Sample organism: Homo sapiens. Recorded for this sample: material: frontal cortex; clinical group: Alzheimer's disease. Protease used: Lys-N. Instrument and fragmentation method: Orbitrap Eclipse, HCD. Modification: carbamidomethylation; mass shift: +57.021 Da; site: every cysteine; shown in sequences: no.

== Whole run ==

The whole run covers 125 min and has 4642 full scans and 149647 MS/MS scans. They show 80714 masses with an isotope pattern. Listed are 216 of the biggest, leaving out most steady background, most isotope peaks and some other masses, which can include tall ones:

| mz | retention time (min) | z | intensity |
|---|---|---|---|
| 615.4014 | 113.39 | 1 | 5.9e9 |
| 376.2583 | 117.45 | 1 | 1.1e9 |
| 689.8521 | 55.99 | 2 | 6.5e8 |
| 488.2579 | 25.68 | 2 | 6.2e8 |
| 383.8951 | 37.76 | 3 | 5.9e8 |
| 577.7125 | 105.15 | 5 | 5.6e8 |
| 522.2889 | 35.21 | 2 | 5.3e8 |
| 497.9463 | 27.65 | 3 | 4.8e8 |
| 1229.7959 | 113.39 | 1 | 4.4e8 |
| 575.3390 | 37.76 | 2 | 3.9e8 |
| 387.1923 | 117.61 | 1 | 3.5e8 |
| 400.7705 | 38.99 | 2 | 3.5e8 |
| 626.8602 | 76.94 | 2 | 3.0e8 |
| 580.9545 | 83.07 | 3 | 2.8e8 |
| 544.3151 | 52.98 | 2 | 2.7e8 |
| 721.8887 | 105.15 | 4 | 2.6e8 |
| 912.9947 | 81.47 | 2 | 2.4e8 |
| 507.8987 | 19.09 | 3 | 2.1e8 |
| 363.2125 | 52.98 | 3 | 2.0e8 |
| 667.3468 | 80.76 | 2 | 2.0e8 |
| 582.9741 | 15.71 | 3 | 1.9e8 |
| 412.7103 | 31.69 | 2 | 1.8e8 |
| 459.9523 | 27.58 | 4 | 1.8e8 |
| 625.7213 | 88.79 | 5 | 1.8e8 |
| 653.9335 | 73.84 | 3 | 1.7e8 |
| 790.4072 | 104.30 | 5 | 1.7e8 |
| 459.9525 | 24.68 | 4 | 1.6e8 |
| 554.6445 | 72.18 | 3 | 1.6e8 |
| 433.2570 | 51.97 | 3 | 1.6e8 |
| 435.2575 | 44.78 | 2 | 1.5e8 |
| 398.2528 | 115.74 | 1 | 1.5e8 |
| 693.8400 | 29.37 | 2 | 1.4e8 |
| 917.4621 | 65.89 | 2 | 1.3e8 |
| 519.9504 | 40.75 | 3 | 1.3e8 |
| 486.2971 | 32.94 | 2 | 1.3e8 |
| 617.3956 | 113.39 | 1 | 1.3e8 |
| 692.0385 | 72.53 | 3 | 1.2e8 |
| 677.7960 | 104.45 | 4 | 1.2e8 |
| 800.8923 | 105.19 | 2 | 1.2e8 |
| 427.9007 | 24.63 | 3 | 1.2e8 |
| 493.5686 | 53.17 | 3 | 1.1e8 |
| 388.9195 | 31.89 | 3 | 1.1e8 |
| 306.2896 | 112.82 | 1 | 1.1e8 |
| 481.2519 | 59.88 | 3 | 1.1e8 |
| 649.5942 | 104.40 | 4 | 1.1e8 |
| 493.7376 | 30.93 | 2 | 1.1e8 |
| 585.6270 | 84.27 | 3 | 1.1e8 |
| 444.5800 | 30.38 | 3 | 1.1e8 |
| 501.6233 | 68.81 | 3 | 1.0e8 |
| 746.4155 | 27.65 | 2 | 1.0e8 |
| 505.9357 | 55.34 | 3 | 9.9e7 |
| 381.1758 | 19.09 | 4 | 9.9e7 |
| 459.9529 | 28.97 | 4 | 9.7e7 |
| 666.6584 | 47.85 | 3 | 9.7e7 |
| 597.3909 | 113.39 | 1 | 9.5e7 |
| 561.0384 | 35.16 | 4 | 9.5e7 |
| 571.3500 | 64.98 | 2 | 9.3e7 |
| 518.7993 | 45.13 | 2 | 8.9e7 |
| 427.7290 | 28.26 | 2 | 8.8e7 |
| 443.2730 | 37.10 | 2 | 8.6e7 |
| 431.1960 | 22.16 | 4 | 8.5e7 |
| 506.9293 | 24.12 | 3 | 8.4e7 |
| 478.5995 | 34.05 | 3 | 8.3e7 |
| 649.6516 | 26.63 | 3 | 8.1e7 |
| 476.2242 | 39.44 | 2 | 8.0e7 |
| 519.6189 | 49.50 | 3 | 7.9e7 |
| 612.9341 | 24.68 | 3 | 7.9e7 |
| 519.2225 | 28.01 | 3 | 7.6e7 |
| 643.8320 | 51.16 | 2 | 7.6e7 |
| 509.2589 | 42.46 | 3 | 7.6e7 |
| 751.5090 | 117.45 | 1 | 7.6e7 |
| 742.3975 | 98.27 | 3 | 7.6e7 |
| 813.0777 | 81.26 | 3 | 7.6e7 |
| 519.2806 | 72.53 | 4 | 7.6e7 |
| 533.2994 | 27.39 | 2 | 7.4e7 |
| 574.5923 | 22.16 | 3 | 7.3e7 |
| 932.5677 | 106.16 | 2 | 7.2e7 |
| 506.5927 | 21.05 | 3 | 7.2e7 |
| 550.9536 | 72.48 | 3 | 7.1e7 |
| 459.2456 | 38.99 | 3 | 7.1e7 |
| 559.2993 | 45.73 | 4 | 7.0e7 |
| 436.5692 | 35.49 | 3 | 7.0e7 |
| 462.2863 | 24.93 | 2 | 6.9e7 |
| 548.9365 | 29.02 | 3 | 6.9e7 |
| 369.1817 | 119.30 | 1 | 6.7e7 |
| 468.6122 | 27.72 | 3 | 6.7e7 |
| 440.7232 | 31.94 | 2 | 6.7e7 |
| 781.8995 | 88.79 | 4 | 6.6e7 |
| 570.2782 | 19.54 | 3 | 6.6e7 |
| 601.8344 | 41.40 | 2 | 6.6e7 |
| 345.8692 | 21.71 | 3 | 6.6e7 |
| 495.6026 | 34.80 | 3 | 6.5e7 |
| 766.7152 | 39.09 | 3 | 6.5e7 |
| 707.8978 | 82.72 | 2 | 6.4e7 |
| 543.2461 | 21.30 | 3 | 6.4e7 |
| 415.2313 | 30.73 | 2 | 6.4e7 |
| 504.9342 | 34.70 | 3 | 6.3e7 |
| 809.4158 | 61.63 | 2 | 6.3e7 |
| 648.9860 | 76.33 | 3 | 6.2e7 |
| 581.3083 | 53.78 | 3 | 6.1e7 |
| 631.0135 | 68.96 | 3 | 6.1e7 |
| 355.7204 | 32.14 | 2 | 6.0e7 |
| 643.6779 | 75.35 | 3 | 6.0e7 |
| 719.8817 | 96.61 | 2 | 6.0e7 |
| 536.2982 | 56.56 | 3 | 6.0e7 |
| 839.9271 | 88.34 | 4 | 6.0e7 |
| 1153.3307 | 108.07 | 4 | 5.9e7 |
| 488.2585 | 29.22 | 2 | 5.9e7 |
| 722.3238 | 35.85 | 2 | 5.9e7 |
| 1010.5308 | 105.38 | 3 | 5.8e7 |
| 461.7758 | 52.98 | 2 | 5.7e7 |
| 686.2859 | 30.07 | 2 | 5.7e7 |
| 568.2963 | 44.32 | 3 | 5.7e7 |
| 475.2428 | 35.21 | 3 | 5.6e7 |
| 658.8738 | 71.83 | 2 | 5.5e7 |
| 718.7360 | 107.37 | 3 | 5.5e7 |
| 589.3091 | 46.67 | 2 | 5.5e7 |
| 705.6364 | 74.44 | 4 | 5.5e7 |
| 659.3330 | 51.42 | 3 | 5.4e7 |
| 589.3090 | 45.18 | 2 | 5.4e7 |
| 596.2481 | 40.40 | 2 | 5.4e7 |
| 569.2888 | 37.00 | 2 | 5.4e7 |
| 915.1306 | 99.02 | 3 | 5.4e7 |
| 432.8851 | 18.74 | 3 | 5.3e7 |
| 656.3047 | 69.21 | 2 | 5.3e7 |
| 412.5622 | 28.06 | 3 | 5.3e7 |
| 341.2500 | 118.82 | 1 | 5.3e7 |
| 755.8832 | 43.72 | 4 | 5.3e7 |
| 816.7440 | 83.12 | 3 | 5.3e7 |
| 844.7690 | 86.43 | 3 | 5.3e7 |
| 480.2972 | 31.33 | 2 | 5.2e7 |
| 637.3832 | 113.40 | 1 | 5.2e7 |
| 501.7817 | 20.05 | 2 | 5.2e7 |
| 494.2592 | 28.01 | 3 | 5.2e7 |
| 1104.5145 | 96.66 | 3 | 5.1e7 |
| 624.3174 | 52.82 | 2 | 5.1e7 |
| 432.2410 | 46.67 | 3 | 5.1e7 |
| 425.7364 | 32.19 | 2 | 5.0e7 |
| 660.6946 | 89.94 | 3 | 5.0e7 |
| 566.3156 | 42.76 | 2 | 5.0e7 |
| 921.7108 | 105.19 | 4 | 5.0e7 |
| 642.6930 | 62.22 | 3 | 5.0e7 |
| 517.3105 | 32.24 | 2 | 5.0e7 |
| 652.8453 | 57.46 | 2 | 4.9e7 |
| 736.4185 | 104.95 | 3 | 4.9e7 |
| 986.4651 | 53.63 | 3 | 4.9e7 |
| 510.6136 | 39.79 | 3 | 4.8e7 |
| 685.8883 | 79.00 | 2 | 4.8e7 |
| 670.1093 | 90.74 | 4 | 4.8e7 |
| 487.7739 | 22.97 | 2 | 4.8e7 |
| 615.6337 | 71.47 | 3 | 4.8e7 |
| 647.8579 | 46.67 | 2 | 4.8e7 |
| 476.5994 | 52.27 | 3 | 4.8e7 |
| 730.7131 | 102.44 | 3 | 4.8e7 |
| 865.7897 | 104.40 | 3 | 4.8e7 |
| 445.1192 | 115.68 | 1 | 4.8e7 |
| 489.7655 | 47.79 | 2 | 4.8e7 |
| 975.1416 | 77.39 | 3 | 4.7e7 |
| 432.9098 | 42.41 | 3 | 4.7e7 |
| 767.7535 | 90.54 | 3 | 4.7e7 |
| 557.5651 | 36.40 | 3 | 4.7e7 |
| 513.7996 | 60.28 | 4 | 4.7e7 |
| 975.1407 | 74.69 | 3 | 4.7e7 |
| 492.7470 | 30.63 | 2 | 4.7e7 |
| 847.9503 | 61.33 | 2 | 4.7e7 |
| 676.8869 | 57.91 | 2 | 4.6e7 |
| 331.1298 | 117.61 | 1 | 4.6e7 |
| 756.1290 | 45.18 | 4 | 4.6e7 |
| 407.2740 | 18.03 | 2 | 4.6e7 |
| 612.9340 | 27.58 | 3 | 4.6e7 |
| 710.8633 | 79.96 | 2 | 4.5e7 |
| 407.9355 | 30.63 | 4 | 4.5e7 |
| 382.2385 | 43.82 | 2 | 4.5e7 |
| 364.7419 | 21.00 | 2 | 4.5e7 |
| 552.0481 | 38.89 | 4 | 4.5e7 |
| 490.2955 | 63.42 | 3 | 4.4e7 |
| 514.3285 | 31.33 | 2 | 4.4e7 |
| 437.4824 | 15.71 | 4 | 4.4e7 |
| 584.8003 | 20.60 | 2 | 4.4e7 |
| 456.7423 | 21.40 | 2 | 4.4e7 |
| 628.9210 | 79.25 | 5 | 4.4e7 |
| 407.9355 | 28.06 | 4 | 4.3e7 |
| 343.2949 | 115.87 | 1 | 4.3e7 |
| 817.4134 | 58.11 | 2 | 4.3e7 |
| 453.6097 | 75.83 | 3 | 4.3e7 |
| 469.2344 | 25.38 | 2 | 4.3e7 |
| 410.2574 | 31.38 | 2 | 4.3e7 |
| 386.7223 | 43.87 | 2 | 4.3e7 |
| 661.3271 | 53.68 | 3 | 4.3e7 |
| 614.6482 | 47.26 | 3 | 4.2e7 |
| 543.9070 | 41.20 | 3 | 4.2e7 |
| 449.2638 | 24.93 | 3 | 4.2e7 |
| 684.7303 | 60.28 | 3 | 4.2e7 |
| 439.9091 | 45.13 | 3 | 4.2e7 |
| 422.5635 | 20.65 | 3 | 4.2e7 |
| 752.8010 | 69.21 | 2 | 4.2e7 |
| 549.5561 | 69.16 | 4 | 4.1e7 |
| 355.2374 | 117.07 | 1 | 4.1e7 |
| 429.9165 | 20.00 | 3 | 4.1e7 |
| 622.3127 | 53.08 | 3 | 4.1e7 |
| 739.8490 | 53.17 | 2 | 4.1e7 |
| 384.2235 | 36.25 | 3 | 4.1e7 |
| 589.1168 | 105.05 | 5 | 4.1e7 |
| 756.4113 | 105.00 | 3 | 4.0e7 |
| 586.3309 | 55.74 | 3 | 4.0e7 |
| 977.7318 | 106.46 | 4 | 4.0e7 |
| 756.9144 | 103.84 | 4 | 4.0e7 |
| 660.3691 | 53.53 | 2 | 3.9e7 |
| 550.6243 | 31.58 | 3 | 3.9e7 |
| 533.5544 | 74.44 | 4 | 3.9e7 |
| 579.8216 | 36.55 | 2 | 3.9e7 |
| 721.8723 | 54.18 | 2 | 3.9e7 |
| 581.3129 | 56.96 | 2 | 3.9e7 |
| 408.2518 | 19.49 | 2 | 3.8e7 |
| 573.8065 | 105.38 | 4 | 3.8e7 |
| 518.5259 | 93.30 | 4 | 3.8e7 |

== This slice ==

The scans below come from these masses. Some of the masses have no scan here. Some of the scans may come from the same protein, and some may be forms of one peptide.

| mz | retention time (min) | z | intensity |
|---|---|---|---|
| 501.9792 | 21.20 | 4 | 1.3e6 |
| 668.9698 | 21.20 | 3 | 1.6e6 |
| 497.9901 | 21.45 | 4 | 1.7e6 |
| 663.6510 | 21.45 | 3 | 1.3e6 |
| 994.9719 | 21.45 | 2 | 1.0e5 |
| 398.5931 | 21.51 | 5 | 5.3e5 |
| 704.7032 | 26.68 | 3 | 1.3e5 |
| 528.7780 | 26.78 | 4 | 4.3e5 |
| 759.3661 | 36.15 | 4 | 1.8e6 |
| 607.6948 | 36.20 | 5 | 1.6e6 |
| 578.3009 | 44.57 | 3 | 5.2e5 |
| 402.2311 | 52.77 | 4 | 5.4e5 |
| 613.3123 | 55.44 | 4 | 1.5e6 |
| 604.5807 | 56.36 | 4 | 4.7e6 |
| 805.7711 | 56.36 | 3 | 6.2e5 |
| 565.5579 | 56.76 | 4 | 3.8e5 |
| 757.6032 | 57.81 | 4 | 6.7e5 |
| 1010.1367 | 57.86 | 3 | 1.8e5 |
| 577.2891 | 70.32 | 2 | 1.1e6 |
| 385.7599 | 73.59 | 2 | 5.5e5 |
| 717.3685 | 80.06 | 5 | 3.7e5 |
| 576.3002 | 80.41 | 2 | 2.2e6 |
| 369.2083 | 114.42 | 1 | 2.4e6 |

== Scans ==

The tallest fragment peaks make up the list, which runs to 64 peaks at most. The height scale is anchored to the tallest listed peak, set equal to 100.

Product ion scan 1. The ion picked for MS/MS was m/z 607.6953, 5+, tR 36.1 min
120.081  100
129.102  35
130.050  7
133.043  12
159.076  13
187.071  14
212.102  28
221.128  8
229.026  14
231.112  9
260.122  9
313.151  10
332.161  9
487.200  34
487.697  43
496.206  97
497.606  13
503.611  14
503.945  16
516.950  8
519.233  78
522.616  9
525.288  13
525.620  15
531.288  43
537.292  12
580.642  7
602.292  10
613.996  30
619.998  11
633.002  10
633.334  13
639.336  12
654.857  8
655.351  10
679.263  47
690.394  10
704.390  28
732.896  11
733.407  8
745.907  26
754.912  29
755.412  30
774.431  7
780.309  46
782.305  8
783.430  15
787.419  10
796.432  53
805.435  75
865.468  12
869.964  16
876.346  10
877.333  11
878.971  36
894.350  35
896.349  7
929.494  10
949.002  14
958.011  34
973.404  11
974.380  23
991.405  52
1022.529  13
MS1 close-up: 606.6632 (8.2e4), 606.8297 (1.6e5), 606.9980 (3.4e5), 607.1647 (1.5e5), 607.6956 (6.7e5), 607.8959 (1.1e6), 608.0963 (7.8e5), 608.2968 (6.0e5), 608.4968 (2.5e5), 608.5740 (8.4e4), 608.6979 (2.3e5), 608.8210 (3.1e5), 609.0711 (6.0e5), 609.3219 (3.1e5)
Peptide call: KASGPPKGPSRASSVTTFTGEPNTCPRCS
P(correct): 90%
Assignments:
- 519.23: y4
- 260.12: y4++
- 679.26: y5 +C
- 780.31: y6 +T
- 894.35: y7 +N
- 991.41: y8 +P
- 496.21: y8++
- 221.13: b5++
- 654.86: b14++
- 704.39: b15++ +V
- 754.91: b16++ +T
- 503.61: b16+++
- 805.44: b17++ +T
- 537.29: b17+++
- 878.97: b18++ +F
- 929.49: b19++ +T
- 620.00: b19+++
- 958.01: b20++ +G
- 1022.53: b21++ +E
- 876.35: y7-H2O
- 877.33: y7-NH3
- 973.40: y8-H2O
- 974.38: y8-NH3
- 487.20: y8-H2O++
- 487.70: y8-NH3++
- 745.91: b16-H2O++
- 796.43: b17-H2O++
- 869.96: b18-H2O++
- 949.00: b20-H2O++
- 159.08: int AS
- 187.07: int GE
- 212.10: int PN
- 313.15: int PNT
- 120.08: F immonium
- 133.04: C(cam) immonium
- 503.95: b16+++ isotope
- 755.41: b16++ isotope

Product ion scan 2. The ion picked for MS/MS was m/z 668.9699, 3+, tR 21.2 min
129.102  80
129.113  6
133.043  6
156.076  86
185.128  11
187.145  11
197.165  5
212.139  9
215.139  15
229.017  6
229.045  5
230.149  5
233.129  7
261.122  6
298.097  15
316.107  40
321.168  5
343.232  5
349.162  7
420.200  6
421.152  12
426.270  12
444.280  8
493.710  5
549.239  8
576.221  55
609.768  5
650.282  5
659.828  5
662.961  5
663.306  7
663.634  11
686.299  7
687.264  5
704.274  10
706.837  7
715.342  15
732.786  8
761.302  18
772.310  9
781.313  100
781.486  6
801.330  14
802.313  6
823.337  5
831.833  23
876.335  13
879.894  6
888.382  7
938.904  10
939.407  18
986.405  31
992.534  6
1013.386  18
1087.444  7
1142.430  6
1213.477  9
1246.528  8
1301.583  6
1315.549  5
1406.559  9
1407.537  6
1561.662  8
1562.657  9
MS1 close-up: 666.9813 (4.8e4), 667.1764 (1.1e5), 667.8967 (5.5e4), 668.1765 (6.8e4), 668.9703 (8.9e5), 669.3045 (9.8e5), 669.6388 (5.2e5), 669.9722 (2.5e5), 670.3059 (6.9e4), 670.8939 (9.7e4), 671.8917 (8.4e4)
Peptide call: KTLTPGGHAEHDGQPYCH
P(correct): 99%
Assignments:
- 156.08: y1 +H
- 316.11: y2 +C
- 576.22: y4 +PY
- 704.27: y5 +Q
- 761.30: y6 +G
- 876.34: y7 +D
- 1013.39: y8 +H
- 1142.43: y9 +E
- 1213.48: y10 +A
- 1407.54: y12 +GH
- 732.79: y13++ +G
- 781.31: y14++ +P
- 831.83: y15++ +T
- 888.38: y16++ +L
- 938.90: y17++ +T
- 230.15: b2 +KT
- 343.23: b3 +L
- 444.28: b4 +T
- 715.34: b14++
- 298.10: y2-H2O
- 772.31: y14-H2O++
- 212.14: b2-H2O
- 426.27: b4-H2O
- 706.84: b14-NH3++
- 662.96: parent-H2O+++
- 187.15: int TL-CO
- 215.14: int TL
- 233.13: int PY-CO
- 261.12: int PY
- 349.16: int PGGH
- 420.20: int PGGHA
- 421.15: int PYC
- 549.24: int PGGHAE
- 133.04: C(cam) immonium
- 939.41: y17++ isotope

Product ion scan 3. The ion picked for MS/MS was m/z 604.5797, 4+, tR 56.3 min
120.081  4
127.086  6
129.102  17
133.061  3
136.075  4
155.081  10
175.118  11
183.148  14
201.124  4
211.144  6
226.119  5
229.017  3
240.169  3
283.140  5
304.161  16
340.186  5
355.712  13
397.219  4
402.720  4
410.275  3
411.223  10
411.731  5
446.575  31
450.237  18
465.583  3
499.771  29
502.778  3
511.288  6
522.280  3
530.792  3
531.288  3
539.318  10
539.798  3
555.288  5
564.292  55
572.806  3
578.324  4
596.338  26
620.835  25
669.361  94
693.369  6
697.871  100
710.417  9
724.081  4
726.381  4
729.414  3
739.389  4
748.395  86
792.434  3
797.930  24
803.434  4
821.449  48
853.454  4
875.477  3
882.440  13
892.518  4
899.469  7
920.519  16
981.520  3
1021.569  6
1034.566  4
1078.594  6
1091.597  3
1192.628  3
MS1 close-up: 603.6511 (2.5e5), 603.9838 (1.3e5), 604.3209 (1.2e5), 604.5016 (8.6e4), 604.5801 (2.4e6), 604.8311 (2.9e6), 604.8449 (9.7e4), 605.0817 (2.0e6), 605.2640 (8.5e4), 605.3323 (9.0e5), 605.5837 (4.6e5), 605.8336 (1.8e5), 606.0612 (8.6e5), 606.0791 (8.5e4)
Peptide call: KPLAEGPQVTGPIEVPAARAEER
P(correct): 99%
Assignments:
- 175.12: y1 +R
- 304.16: y2 +E
- 899.47: y8
- 450.24: y8++
- 499.77: y9++ +V
- 564.29: y10++ +E
- 620.84: y11++ +I
- 669.36: y12++ +P
- 446.58: y12+++
- 697.87: y13++ +G
- 465.58: y13+++
- 748.40: y14++ +T
- 797.93: y15++ +V
- 410.28: b4
- 539.32: b5 +E
- 596.34: b6 +G
- 821.45: b8 +PQ
- 920.52: b9 +V
- 1021.57: b10 +T
- 511.29: b10++
- 1078.59: b11 +G
- 539.80: b11++
- 882.44: y8-NH3
- 555.29: y10-H2O++
- 739.39: y14-H2O++
- 578.32: b6-H2O
- 803.43: b8-H2O
- 402.72: b8-NH3++
- 502.78: b10-NH3++
- 530.79: b11-H2O++
- 531.29: b11-NH3++
- 892.52: a9
- 127.09: int GP-CO
- 155.08: int GP
- 183.15: int PL-CO
- 201.12: int VT
- 211.14: int PL
- 226.12: int PQ
- 283.14: int GPQ
- 340.19: int PIE
- 411.22: int PLAE

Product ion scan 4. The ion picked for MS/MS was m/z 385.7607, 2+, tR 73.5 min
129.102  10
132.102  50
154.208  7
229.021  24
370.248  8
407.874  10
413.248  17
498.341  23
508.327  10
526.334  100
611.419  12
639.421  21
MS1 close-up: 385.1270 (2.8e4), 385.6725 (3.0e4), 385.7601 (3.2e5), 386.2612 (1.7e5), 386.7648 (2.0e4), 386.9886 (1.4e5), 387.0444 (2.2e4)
Peptide call: KGGLGLIL
P(correct): 40%
Competing matches: KGVQLLL (prob. 10%); KGNLLII (prob. 10%); KGINILI (prob. 10%)
More than one peptide fits the precursor and some of the fragments.
Assignments (top candidate):
- 132.10: y1 +L
- 413.25: b5
- 526.33: b6 +L
- 639.42: b7 +I
- 508.33: b6-H2O
- 498.34: a6

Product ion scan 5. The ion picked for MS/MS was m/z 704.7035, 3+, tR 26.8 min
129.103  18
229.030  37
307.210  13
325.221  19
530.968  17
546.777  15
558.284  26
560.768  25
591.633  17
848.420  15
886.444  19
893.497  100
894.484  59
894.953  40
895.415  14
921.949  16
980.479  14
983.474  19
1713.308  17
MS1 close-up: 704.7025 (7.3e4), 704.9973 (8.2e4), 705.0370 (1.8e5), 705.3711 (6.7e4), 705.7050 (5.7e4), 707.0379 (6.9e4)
Peptide call: KPVPSSSGGDAHVPHGSQVIR
P(correct): 60%
Assignments:
- 893.50: y8
- 325.22: b3 +KPV
- 983.47: b11
- 560.77: b12++ +H
- 307.21: b3-H2O
- 895.42: b10-NH3

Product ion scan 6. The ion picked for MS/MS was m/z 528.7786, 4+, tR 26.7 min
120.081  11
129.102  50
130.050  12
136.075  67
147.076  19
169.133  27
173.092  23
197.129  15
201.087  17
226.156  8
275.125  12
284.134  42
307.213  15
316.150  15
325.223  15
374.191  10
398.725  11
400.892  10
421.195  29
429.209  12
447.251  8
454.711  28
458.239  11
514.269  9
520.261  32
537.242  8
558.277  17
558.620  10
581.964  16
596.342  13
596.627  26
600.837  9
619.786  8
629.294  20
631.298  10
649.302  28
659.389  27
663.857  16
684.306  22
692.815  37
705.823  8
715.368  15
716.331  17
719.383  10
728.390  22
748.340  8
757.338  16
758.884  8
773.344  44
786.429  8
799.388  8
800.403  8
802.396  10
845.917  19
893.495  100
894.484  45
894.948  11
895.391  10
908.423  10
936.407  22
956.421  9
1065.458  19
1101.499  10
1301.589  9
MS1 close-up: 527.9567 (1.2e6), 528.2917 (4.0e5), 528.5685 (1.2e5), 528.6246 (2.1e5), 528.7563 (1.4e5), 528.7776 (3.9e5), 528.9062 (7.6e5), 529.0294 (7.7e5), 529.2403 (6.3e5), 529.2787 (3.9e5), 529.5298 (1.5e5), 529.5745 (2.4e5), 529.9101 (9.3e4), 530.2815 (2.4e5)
Peptide call: KPVPSSSGGDAHVPHGSQVIR
P(correct): 99%
Assignments:
- 659.39: y6
- 398.73: y7++ +H
- 893.50: y8 +P
- 447.25: y8++
- 600.84: y11++ +AHV
- 400.89: y11+++
- 458.24: y13+++ +GD
- 715.37: y14++ +G
- 758.88: y15++ +S
- 802.40: y16++ +S
- 845.92: y17++ +S
- 596.63: y18+++ +P
- 226.16: b2 +KP
- 325.22: b3 +V
- 596.34: b6 +PSS
- 799.39: b17++
- 307.21: b3-H2O

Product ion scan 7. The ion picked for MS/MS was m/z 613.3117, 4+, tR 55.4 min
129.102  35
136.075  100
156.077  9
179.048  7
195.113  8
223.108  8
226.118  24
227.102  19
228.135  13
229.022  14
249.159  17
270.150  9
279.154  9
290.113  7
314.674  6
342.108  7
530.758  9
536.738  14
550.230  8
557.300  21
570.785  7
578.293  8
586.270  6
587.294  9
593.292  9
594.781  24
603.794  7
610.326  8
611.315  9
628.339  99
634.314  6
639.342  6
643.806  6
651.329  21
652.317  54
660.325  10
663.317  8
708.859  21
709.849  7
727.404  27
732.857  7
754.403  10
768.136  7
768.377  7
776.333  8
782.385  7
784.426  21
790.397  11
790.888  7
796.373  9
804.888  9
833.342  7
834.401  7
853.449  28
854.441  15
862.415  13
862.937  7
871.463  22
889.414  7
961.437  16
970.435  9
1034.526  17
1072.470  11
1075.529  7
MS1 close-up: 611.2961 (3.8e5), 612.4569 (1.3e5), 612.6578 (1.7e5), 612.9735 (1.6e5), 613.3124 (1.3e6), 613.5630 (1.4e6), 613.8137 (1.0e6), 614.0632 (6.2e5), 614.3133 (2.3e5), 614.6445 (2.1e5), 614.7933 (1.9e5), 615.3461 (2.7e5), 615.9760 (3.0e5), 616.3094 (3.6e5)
Peptide call: KGVNTGAVGSYIYDRDPEGKVQP
P(correct): 90%
Assignments:
- 754.40: y7
- 570.79: y10++ +DRD
- 652.32: y11++ +Y
- 708.86: y12++ +I
- 790.40: y13++ +Y
- 862.42: y15++ +GS
- 557.30: b6
- 279.15: b6++
- 628.34: b7 +A
- 314.67: b7++
- 727.40: b8 +V
- 784.43: b9 +G
- 871.46: b10 +S
- 1034.53: b11 +Y
- 226.12: y2-H2O
- 227.10: y2-NH3
- 639.34: y6-H2O
- 643.81: y11-NH3++
- 270.15: b6-H2O++
- 610.33: b7-H2O
- 611.32: b7-NH3
- 853.45: b10-H2O
- 854.44: b10-NH3
- 228.14: int VQ
- 136.08: Y immonium

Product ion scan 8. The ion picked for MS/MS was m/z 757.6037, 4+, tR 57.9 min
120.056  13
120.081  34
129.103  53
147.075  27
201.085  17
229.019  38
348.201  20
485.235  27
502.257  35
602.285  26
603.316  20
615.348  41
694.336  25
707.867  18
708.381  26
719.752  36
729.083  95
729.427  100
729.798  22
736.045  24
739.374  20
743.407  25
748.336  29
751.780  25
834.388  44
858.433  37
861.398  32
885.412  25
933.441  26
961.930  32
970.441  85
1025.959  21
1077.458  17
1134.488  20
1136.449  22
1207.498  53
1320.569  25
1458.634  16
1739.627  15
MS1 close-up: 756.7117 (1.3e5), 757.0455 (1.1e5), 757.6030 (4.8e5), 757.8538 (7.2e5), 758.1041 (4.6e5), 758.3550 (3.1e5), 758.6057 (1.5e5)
Peptide call: KASTNIQDTEGNTPLHLACDEERVEEA
P(correct): 90%
Assignments:
- 603.32: y5
- 861.40: y7 +EE
- 1136.45: y9 +CD
- 1207.50: y10 +A
- 1320.57: y11 +L
- 834.39: y14++ +PLH
- 970.44: y17++ +GNT
- 502.26: b5
- 615.35: b6 +I
- 743.41: b7 +Q
- 858.43: b8 +D
- 201.09: y2-H2O
- 961.93: y17-NH3++
- 1025.96: y18-H2O++
- 1134.49: y20-NH3++
- 485.24: b5-NH3
- 348.20: int PLH

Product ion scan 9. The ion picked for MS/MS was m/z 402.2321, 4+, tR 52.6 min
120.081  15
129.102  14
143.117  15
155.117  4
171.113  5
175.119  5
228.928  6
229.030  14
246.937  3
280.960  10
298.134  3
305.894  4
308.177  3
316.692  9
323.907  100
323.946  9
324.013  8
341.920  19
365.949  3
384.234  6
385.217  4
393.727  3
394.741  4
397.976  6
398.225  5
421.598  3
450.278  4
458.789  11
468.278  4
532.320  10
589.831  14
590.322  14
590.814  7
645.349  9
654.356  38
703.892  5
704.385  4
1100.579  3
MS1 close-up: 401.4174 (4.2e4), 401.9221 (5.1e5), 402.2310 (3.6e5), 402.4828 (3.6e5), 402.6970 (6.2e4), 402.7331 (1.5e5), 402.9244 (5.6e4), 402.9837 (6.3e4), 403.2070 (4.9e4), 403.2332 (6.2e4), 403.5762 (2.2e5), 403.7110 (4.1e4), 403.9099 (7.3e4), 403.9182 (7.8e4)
Peptide call: KAVEDFLRSIGRSK
P(correct): 90%
Assignments:
- 458.79: y8++
- 532.32: y9++ +F
- 589.83: y10++ +D
- 654.36: y11++ +E
- 703.89: y12++ +V
- 129.10: y1-H2O
- 393.73: y7-NH3++
- 450.28: y8-NH3++
- 645.35: y11-H2O++
- 397.98: parent-NH3++++
- 120.08: F immonium
- 398.23: parent-NH3++++ isotope

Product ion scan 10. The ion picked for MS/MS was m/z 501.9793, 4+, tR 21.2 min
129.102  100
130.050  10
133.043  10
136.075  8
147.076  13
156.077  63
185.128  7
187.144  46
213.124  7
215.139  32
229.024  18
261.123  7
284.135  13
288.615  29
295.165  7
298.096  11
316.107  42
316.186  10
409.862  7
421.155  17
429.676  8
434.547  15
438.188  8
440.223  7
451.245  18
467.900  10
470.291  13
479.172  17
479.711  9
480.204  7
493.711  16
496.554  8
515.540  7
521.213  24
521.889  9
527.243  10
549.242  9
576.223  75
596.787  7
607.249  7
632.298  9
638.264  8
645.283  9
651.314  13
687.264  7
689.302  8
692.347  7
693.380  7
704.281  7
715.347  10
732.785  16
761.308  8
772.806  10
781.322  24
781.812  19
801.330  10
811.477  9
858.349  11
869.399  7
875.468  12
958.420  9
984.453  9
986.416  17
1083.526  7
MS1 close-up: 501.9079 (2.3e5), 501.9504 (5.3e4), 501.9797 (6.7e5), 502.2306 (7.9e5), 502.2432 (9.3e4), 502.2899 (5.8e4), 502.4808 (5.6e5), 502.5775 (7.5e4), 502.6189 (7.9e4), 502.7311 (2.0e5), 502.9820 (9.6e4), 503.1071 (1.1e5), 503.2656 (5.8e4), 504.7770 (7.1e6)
The same neutral mass as scan 2, in a different charge state and at about the same time. The peaks in common include that scan's b14++, y1, y2, y4, y5, y6, y13++ and y14++.
Peptide call: KTLTPGGHAEHDGQPYCH
P(correct): 99%
Assignments:
- 156.08: y1 +H
- 316.11: y2 +C
- 479.17: y3 +Y
- 576.22: y4 +P
- 288.62: y4++
- 704.28: y5 +Q
- 761.31: y6 +G
- 607.25: y10++
- 732.79: y13++ +GGH
- 781.32: y14++ +P
- 521.21: y14+++
- 651.31: b13++
- 434.55: b13+++
- 715.35: b14++ +Q
- 298.10: y2-H2O
- 687.26: y5-NH3
- 772.81: y14-NH3++
- 213.12: b2-NH3
- 316.19: int TLT
- 421.16: int PYC
- 549.24: int PGGHAE
- 133.04: C(cam) immonium
- 136.08: Y immonium

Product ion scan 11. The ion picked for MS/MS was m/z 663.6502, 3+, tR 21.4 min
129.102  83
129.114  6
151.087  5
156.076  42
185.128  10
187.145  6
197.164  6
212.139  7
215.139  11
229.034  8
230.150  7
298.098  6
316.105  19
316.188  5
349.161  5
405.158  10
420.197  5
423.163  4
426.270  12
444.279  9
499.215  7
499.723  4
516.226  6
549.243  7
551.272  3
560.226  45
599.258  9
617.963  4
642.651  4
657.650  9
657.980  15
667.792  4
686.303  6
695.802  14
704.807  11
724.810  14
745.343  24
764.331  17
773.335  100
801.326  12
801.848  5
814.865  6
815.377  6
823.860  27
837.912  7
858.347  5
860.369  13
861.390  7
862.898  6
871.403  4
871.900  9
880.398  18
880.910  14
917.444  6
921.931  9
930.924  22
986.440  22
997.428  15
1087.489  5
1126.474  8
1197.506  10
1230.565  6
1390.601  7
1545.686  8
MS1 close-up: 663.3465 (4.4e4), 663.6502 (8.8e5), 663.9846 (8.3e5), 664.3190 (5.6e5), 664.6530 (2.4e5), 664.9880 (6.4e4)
Peptide call: KTLTPGGHAEHDGKPFCH
P(correct): 99%
Assignments:
- 156.08: y1 +H
- 316.11: y2 +C
- 560.23: y4 +PF
- 745.34: y6 +GK
- 860.37: y7 +D
- 997.43: y8 +H
- 499.22: y8++
- 1126.47: y9 +E
- 1197.51: y10 +A
- 599.26: y10++
- 667.79: y11++ +H
- 724.81: y13++ +GG
- 773.34: y14++ +P
- 823.86: y15++ +T
- 880.40: y16++ +L
- 930.92: y17++ +T
- 230.15: b2 +KT
- 444.28: b4 +LT
- 917.44: b17++
- 298.10: y2-H2O
- 764.33: y14-H2O++
- 871.40: y16-H2O++
- 921.93: y17-H2O++
- 212.14: b2-H2O
- 426.27: b4-H2O
- 657.65: parent-H2O+++
- 657.98: parent-NH3+++
- 187.15: int TL-CO
- 215.14: int TL
- 316.19: int TLT
- 349.16: int PGGH
- 405.16: int PFC
- 420.20: int PGGHA
- 549.24: int PGGHAE

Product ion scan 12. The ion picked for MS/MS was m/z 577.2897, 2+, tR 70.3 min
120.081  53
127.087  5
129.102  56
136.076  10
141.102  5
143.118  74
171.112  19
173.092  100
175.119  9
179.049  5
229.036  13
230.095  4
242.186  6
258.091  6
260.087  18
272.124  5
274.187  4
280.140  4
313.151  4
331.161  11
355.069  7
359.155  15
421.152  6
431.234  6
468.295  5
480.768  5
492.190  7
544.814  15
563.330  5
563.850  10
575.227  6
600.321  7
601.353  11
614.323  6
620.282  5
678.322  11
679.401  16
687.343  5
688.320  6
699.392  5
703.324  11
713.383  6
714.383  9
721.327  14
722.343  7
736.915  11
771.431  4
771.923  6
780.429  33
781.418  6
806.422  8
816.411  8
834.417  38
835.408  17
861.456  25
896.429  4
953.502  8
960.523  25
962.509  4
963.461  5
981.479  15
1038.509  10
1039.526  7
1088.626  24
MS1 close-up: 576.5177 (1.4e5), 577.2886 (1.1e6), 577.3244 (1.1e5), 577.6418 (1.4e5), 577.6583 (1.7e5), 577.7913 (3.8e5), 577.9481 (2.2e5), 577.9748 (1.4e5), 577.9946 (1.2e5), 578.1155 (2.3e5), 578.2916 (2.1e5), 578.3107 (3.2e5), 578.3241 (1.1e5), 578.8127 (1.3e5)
Peptide call: KPCYATLFGP
P(correct): 99%
Assignments:
- 173.09: y2 +GP
- 620.28: b5
- 721.33: b6 +T
- 834.42: b7 +L
- 981.48: b8 +F
- 1038.51: b9 +G
- 703.32: b6-H2O
- 816.41: b7-H2O
- 963.46: b8-H2O
- 806.42: a7
- 421.15: int PCY
- 492.19: int PCYA
- 120.08: F immonium
- 136.08: Y immonium

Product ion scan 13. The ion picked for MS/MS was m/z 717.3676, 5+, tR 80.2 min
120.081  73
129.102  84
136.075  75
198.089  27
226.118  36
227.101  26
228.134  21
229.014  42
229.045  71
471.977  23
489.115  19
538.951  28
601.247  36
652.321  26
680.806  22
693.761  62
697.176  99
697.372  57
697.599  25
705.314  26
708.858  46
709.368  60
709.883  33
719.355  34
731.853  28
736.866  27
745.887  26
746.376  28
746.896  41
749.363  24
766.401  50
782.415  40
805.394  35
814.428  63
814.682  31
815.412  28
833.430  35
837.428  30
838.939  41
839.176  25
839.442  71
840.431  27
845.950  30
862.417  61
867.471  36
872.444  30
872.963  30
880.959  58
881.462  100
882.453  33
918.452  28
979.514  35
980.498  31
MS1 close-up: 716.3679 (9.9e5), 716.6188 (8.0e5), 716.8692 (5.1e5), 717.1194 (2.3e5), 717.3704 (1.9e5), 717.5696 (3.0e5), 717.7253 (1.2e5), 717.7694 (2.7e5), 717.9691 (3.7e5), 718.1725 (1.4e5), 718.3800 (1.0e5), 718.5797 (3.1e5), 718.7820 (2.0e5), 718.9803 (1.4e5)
Relative to scan 7, the neutral mass is about 1132.58 Da heavier. Recurring here: scan 7's y11++, y12++ and y15++. Moved by the same mass, divided by the ion's charge: scan 7's b7++ to 880.96 (b17++ here).
Peptide call: KPCYGILFGPKGVNTGAVGSYIYDRDPEGKVQP
P(correct): 60%
Assignments:
- 652.32: y11++
- 708.86: y12++ +I
- 862.42: y15++ +GSY
- 719.36: b6
- 979.51: b8 +LF
- 766.40: b14++
- 880.96: b17++ +TGA
- 226.12: y2-H2O
- 227.10: y2-NH3
- 814.43: b7-H2O
- 815.41: b7-NH3
- 872.44: b17-NH3++
- 228.13: int GAV
- 120.08: F immonium
- 136.08: Y immonium
- 881.46: b17++ isotope

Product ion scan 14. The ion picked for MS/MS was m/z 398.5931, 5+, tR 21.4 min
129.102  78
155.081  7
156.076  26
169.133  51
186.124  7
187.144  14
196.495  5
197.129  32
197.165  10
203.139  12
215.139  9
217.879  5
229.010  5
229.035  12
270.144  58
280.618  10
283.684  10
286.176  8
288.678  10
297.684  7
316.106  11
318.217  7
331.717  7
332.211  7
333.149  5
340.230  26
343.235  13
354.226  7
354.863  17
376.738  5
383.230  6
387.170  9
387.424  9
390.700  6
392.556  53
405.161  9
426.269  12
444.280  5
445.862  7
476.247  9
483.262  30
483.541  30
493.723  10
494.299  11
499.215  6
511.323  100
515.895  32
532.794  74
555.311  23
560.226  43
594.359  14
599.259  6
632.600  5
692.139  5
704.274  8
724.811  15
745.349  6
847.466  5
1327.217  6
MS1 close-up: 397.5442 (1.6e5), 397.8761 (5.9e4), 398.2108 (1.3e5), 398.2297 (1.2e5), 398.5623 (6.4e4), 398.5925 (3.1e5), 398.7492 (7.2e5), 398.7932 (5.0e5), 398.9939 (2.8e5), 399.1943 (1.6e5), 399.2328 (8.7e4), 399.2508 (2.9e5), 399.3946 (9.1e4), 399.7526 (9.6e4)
Same neutral mass as scan 11, in a different charge state and at about the same time. Shared peaks include scan 11's b4, y1, y2, y4, y6, y8++, y10++ and y13++.
Peptide call: KTLTPGGHAEHDGKPFCH
P(correct): 99%
Assignments:
- 156.08: y1 +H
- 316.11: y2 +C
- 560.23: y4 +PF
- 280.62: y4++
- 745.35: y6 +GK
- 499.22: y8++ +HD
- 333.15: y8+++
- 599.26: y10++ +AE
- 724.81: y13++ +GGH
- 483.54: y13+++
- 515.90: y14+++ +P
- 343.24: b3 +KTL
- 444.28: b4 +T
- 426.27: b4-H2O
- 405.16: int PFC

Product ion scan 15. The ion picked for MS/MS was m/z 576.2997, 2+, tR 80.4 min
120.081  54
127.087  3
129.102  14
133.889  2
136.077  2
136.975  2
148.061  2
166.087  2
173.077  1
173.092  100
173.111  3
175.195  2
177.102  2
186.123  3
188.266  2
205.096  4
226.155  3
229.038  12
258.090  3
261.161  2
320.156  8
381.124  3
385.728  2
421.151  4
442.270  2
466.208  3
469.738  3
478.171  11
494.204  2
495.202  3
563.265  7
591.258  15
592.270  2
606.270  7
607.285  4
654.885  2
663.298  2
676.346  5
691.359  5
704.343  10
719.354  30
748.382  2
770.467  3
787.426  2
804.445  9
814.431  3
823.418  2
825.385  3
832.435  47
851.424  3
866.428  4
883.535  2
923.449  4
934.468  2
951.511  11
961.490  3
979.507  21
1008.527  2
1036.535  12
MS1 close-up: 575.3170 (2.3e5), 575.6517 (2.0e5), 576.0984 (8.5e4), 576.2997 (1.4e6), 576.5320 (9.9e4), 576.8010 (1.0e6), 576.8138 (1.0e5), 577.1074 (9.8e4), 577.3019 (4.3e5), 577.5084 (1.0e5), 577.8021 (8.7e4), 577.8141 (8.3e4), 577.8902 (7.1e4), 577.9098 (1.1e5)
Peptide call: KPCYGILFGP
P(correct): 99%
Assignments:
- 173.09: y2 +GP
- 226.16: b2 +KP
- 606.27: b5 +CYG
- 719.35: b6 +I
- 832.44: b7 +L
- 979.51: b8 +F
- 1036.54: b9 +G
- 814.43: b7-H2O
- 961.49: b8-H2O
- 691.36: a6
- 804.45: a7
- 951.51: a8
- 1008.53: a9
- 177.10: int FG-CO
- 205.10: int FG
- 258.09: int PC
- 261.16: int LF
- 381.12: int CYG
- 421.15: int PCY
- 478.17: int PCYG
- 494.20: int CYGI
- 591.26: int PCYGI
- 704.34: int PCYGIL
- 120.08: F immonium
- 136.08: Y immonium

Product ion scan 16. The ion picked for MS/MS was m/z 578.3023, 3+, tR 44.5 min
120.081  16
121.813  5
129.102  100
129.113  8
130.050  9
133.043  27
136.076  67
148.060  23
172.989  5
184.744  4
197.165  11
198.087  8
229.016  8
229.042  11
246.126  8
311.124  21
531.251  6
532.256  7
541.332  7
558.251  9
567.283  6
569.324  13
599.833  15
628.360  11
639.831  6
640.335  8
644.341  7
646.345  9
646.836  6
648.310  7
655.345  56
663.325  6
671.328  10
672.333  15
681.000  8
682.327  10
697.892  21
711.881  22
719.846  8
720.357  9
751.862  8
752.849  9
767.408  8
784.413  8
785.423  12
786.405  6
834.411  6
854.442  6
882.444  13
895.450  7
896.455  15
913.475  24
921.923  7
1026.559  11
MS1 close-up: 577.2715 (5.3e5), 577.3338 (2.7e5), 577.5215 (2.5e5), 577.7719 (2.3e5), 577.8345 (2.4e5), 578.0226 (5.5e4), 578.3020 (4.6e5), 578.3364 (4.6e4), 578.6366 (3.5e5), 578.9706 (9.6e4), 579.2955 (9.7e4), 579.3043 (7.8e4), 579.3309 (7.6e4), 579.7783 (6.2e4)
Peptide call: KVEALSPGDRQQIYE
P(correct): 90%
Assignments:
- 148.06: y1 +E
- 311.12: y2 +Y
- 541.33: b5
- 628.36: b6 +S
- 655.35: b12++
- 711.88: b13++ +I
- 130.05: y1-H2O
- 646.35: b12-H2O++
- 646.84: b12-NH3++
- 784.41: b14-H2O++
- 682.33: int PGDRQQ
- 129.11: R immonium
- 136.08: Y immonium

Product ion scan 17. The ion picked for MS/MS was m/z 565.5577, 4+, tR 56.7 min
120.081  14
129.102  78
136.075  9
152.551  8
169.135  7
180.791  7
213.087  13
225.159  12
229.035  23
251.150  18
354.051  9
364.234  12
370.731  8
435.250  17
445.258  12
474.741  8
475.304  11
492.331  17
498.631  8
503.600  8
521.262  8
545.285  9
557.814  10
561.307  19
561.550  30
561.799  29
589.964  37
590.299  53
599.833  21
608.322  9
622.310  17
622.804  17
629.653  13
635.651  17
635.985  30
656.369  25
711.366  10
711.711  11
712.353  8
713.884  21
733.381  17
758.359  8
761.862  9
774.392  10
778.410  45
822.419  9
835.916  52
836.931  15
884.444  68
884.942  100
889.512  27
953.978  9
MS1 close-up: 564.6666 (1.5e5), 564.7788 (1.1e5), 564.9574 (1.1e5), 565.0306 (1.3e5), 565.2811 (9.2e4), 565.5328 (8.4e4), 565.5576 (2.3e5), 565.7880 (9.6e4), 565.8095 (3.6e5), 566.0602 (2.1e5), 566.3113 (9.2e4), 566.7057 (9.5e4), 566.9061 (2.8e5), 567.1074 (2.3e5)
Peptide call: KLIHPDEDISLEERRAQLP
P(correct): 99%
Assignments:
- 370.73: y6++
- 435.25: y7++ +E
- 599.83: y10++ +SLE
- 656.37: y11++ +I
- 713.88: y12++ +D
- 778.41: y13++ +E
- 835.92: y14++ +D
- 884.44: y15++ +P
- 589.96: y15+++
- 635.65: y16+++ +H
- 492.33: b4
- 474.74: b8++
- 225.16: b2-NH3
- 169.14: b3-H2O++
- 475.30: b4-NH3
- 364.23: int LIH
- 590.30: y15+++ isotope
- 635.99: y16+++ isotope
- 884.94: y15++ isotope

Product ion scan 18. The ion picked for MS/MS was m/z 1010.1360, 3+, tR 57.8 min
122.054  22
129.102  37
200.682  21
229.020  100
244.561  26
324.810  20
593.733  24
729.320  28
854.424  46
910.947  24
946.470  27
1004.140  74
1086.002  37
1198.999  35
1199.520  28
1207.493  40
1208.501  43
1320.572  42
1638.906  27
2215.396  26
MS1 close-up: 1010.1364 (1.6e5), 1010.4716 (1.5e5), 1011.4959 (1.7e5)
Peptide call: KASTNIQDTEGNTPLHLACDEERVEEA as its M+1 isotope
P(correct): 60%
Assignments:
- 1207.49: y10
- 1320.57: y11 +L
- 729.32: y12++ +H
- 854.42: b16++
- 910.95: b17++ +L
- 946.47: b18++ +A
- 1004.14: parent-NH3+++
- 1208.50: y10 isotope

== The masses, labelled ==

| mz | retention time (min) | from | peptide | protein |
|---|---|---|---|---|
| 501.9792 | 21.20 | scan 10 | KTLTPGGHAEHDGQPYCH | CRIP2 |
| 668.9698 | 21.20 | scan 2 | KTLTPGGHAEHDGQPYCH | CRIP2 |
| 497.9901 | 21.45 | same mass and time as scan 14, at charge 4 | KTLTPGGHAEHDGKPFCH | CRIP2 |
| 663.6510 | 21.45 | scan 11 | KTLTPGGHAEHDGKPFCH | CRIP2 |
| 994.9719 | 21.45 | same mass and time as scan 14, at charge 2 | KTLTPGGHAEHDGKPFCH | CRIP2 |
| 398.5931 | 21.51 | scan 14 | KTLTPGGHAEHDGKPFCH | CRIP2 |
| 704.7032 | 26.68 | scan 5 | KPVPSSSGGDAHVPHGSQVIR (uncertain) | PITRM1, if the peptide is right |
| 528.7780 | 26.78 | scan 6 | KPVPSSSGGDAHVPHGSQVIR | PITRM1 |
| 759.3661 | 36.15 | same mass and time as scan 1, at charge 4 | KASGPPKGPSRASSVTTFTGEPNTCPRCS | CRIP2 |
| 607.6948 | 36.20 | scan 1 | KASGPPKGPSRASSVTTFTGEPNTCPRCS | CRIP2 |
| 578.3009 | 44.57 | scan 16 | KVEALSPGDRQQIYE | PITRM1 |
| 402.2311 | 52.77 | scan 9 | KAVEDFLRSIGRSK | PITRM1 |
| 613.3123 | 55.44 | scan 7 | KGVNTGAVGSYIYDRDPEGKVQP | CRIP2 |
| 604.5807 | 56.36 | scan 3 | KPLAEGPQVTGPIEVPAARAEER | CRIP2 |
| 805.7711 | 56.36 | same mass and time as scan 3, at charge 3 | KPLAEGPQVTGPIEVPAARAEER | CRIP2 |
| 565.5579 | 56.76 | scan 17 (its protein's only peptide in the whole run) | KLIHPDEDISLEERRAQLP | ZNF207 (rests on one peptide) |
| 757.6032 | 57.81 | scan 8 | KASTNIQDTEGNTPLHLACDEERVEEA | PSMD10 |
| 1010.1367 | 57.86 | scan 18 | KASTNIQDTEGNTPLHLACDEERVEEA as its M+1 isotope (uncertain) | PSMD10, if the peptide is right |
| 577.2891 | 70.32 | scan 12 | KPCYATLFGP | CRIP2 |
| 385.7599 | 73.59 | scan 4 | KGGLGLIL (only a guess) | PSMD10, if the peptide is right |
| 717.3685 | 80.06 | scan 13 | KPCYGILFGPKGVNTGAVGSYIYDRDPEGKVQP (uncertain) | CRIP2, if the peptide is right |
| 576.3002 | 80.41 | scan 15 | KPCYGILFGP | CRIP2 |
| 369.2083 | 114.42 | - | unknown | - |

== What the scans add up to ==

- Scans 1, 2, 3, 7, 10, 11, 12, 14 and 15: 7 peptides of Cysteine-rich protein 2 (CRIP2, P52943). These scans cover residues 37-64, 79-130 and 158-208 of its 208 residues. Scan 13 may belong here too.
- Scans 6, 9 and 16: 3 peptides of Presequence protease, mitochondrial (PITRM1, Q5JRX3). These scans cover residues 525-539, 794-807 and 820-840 of its 1037 residues. Scan 5 may belong here too.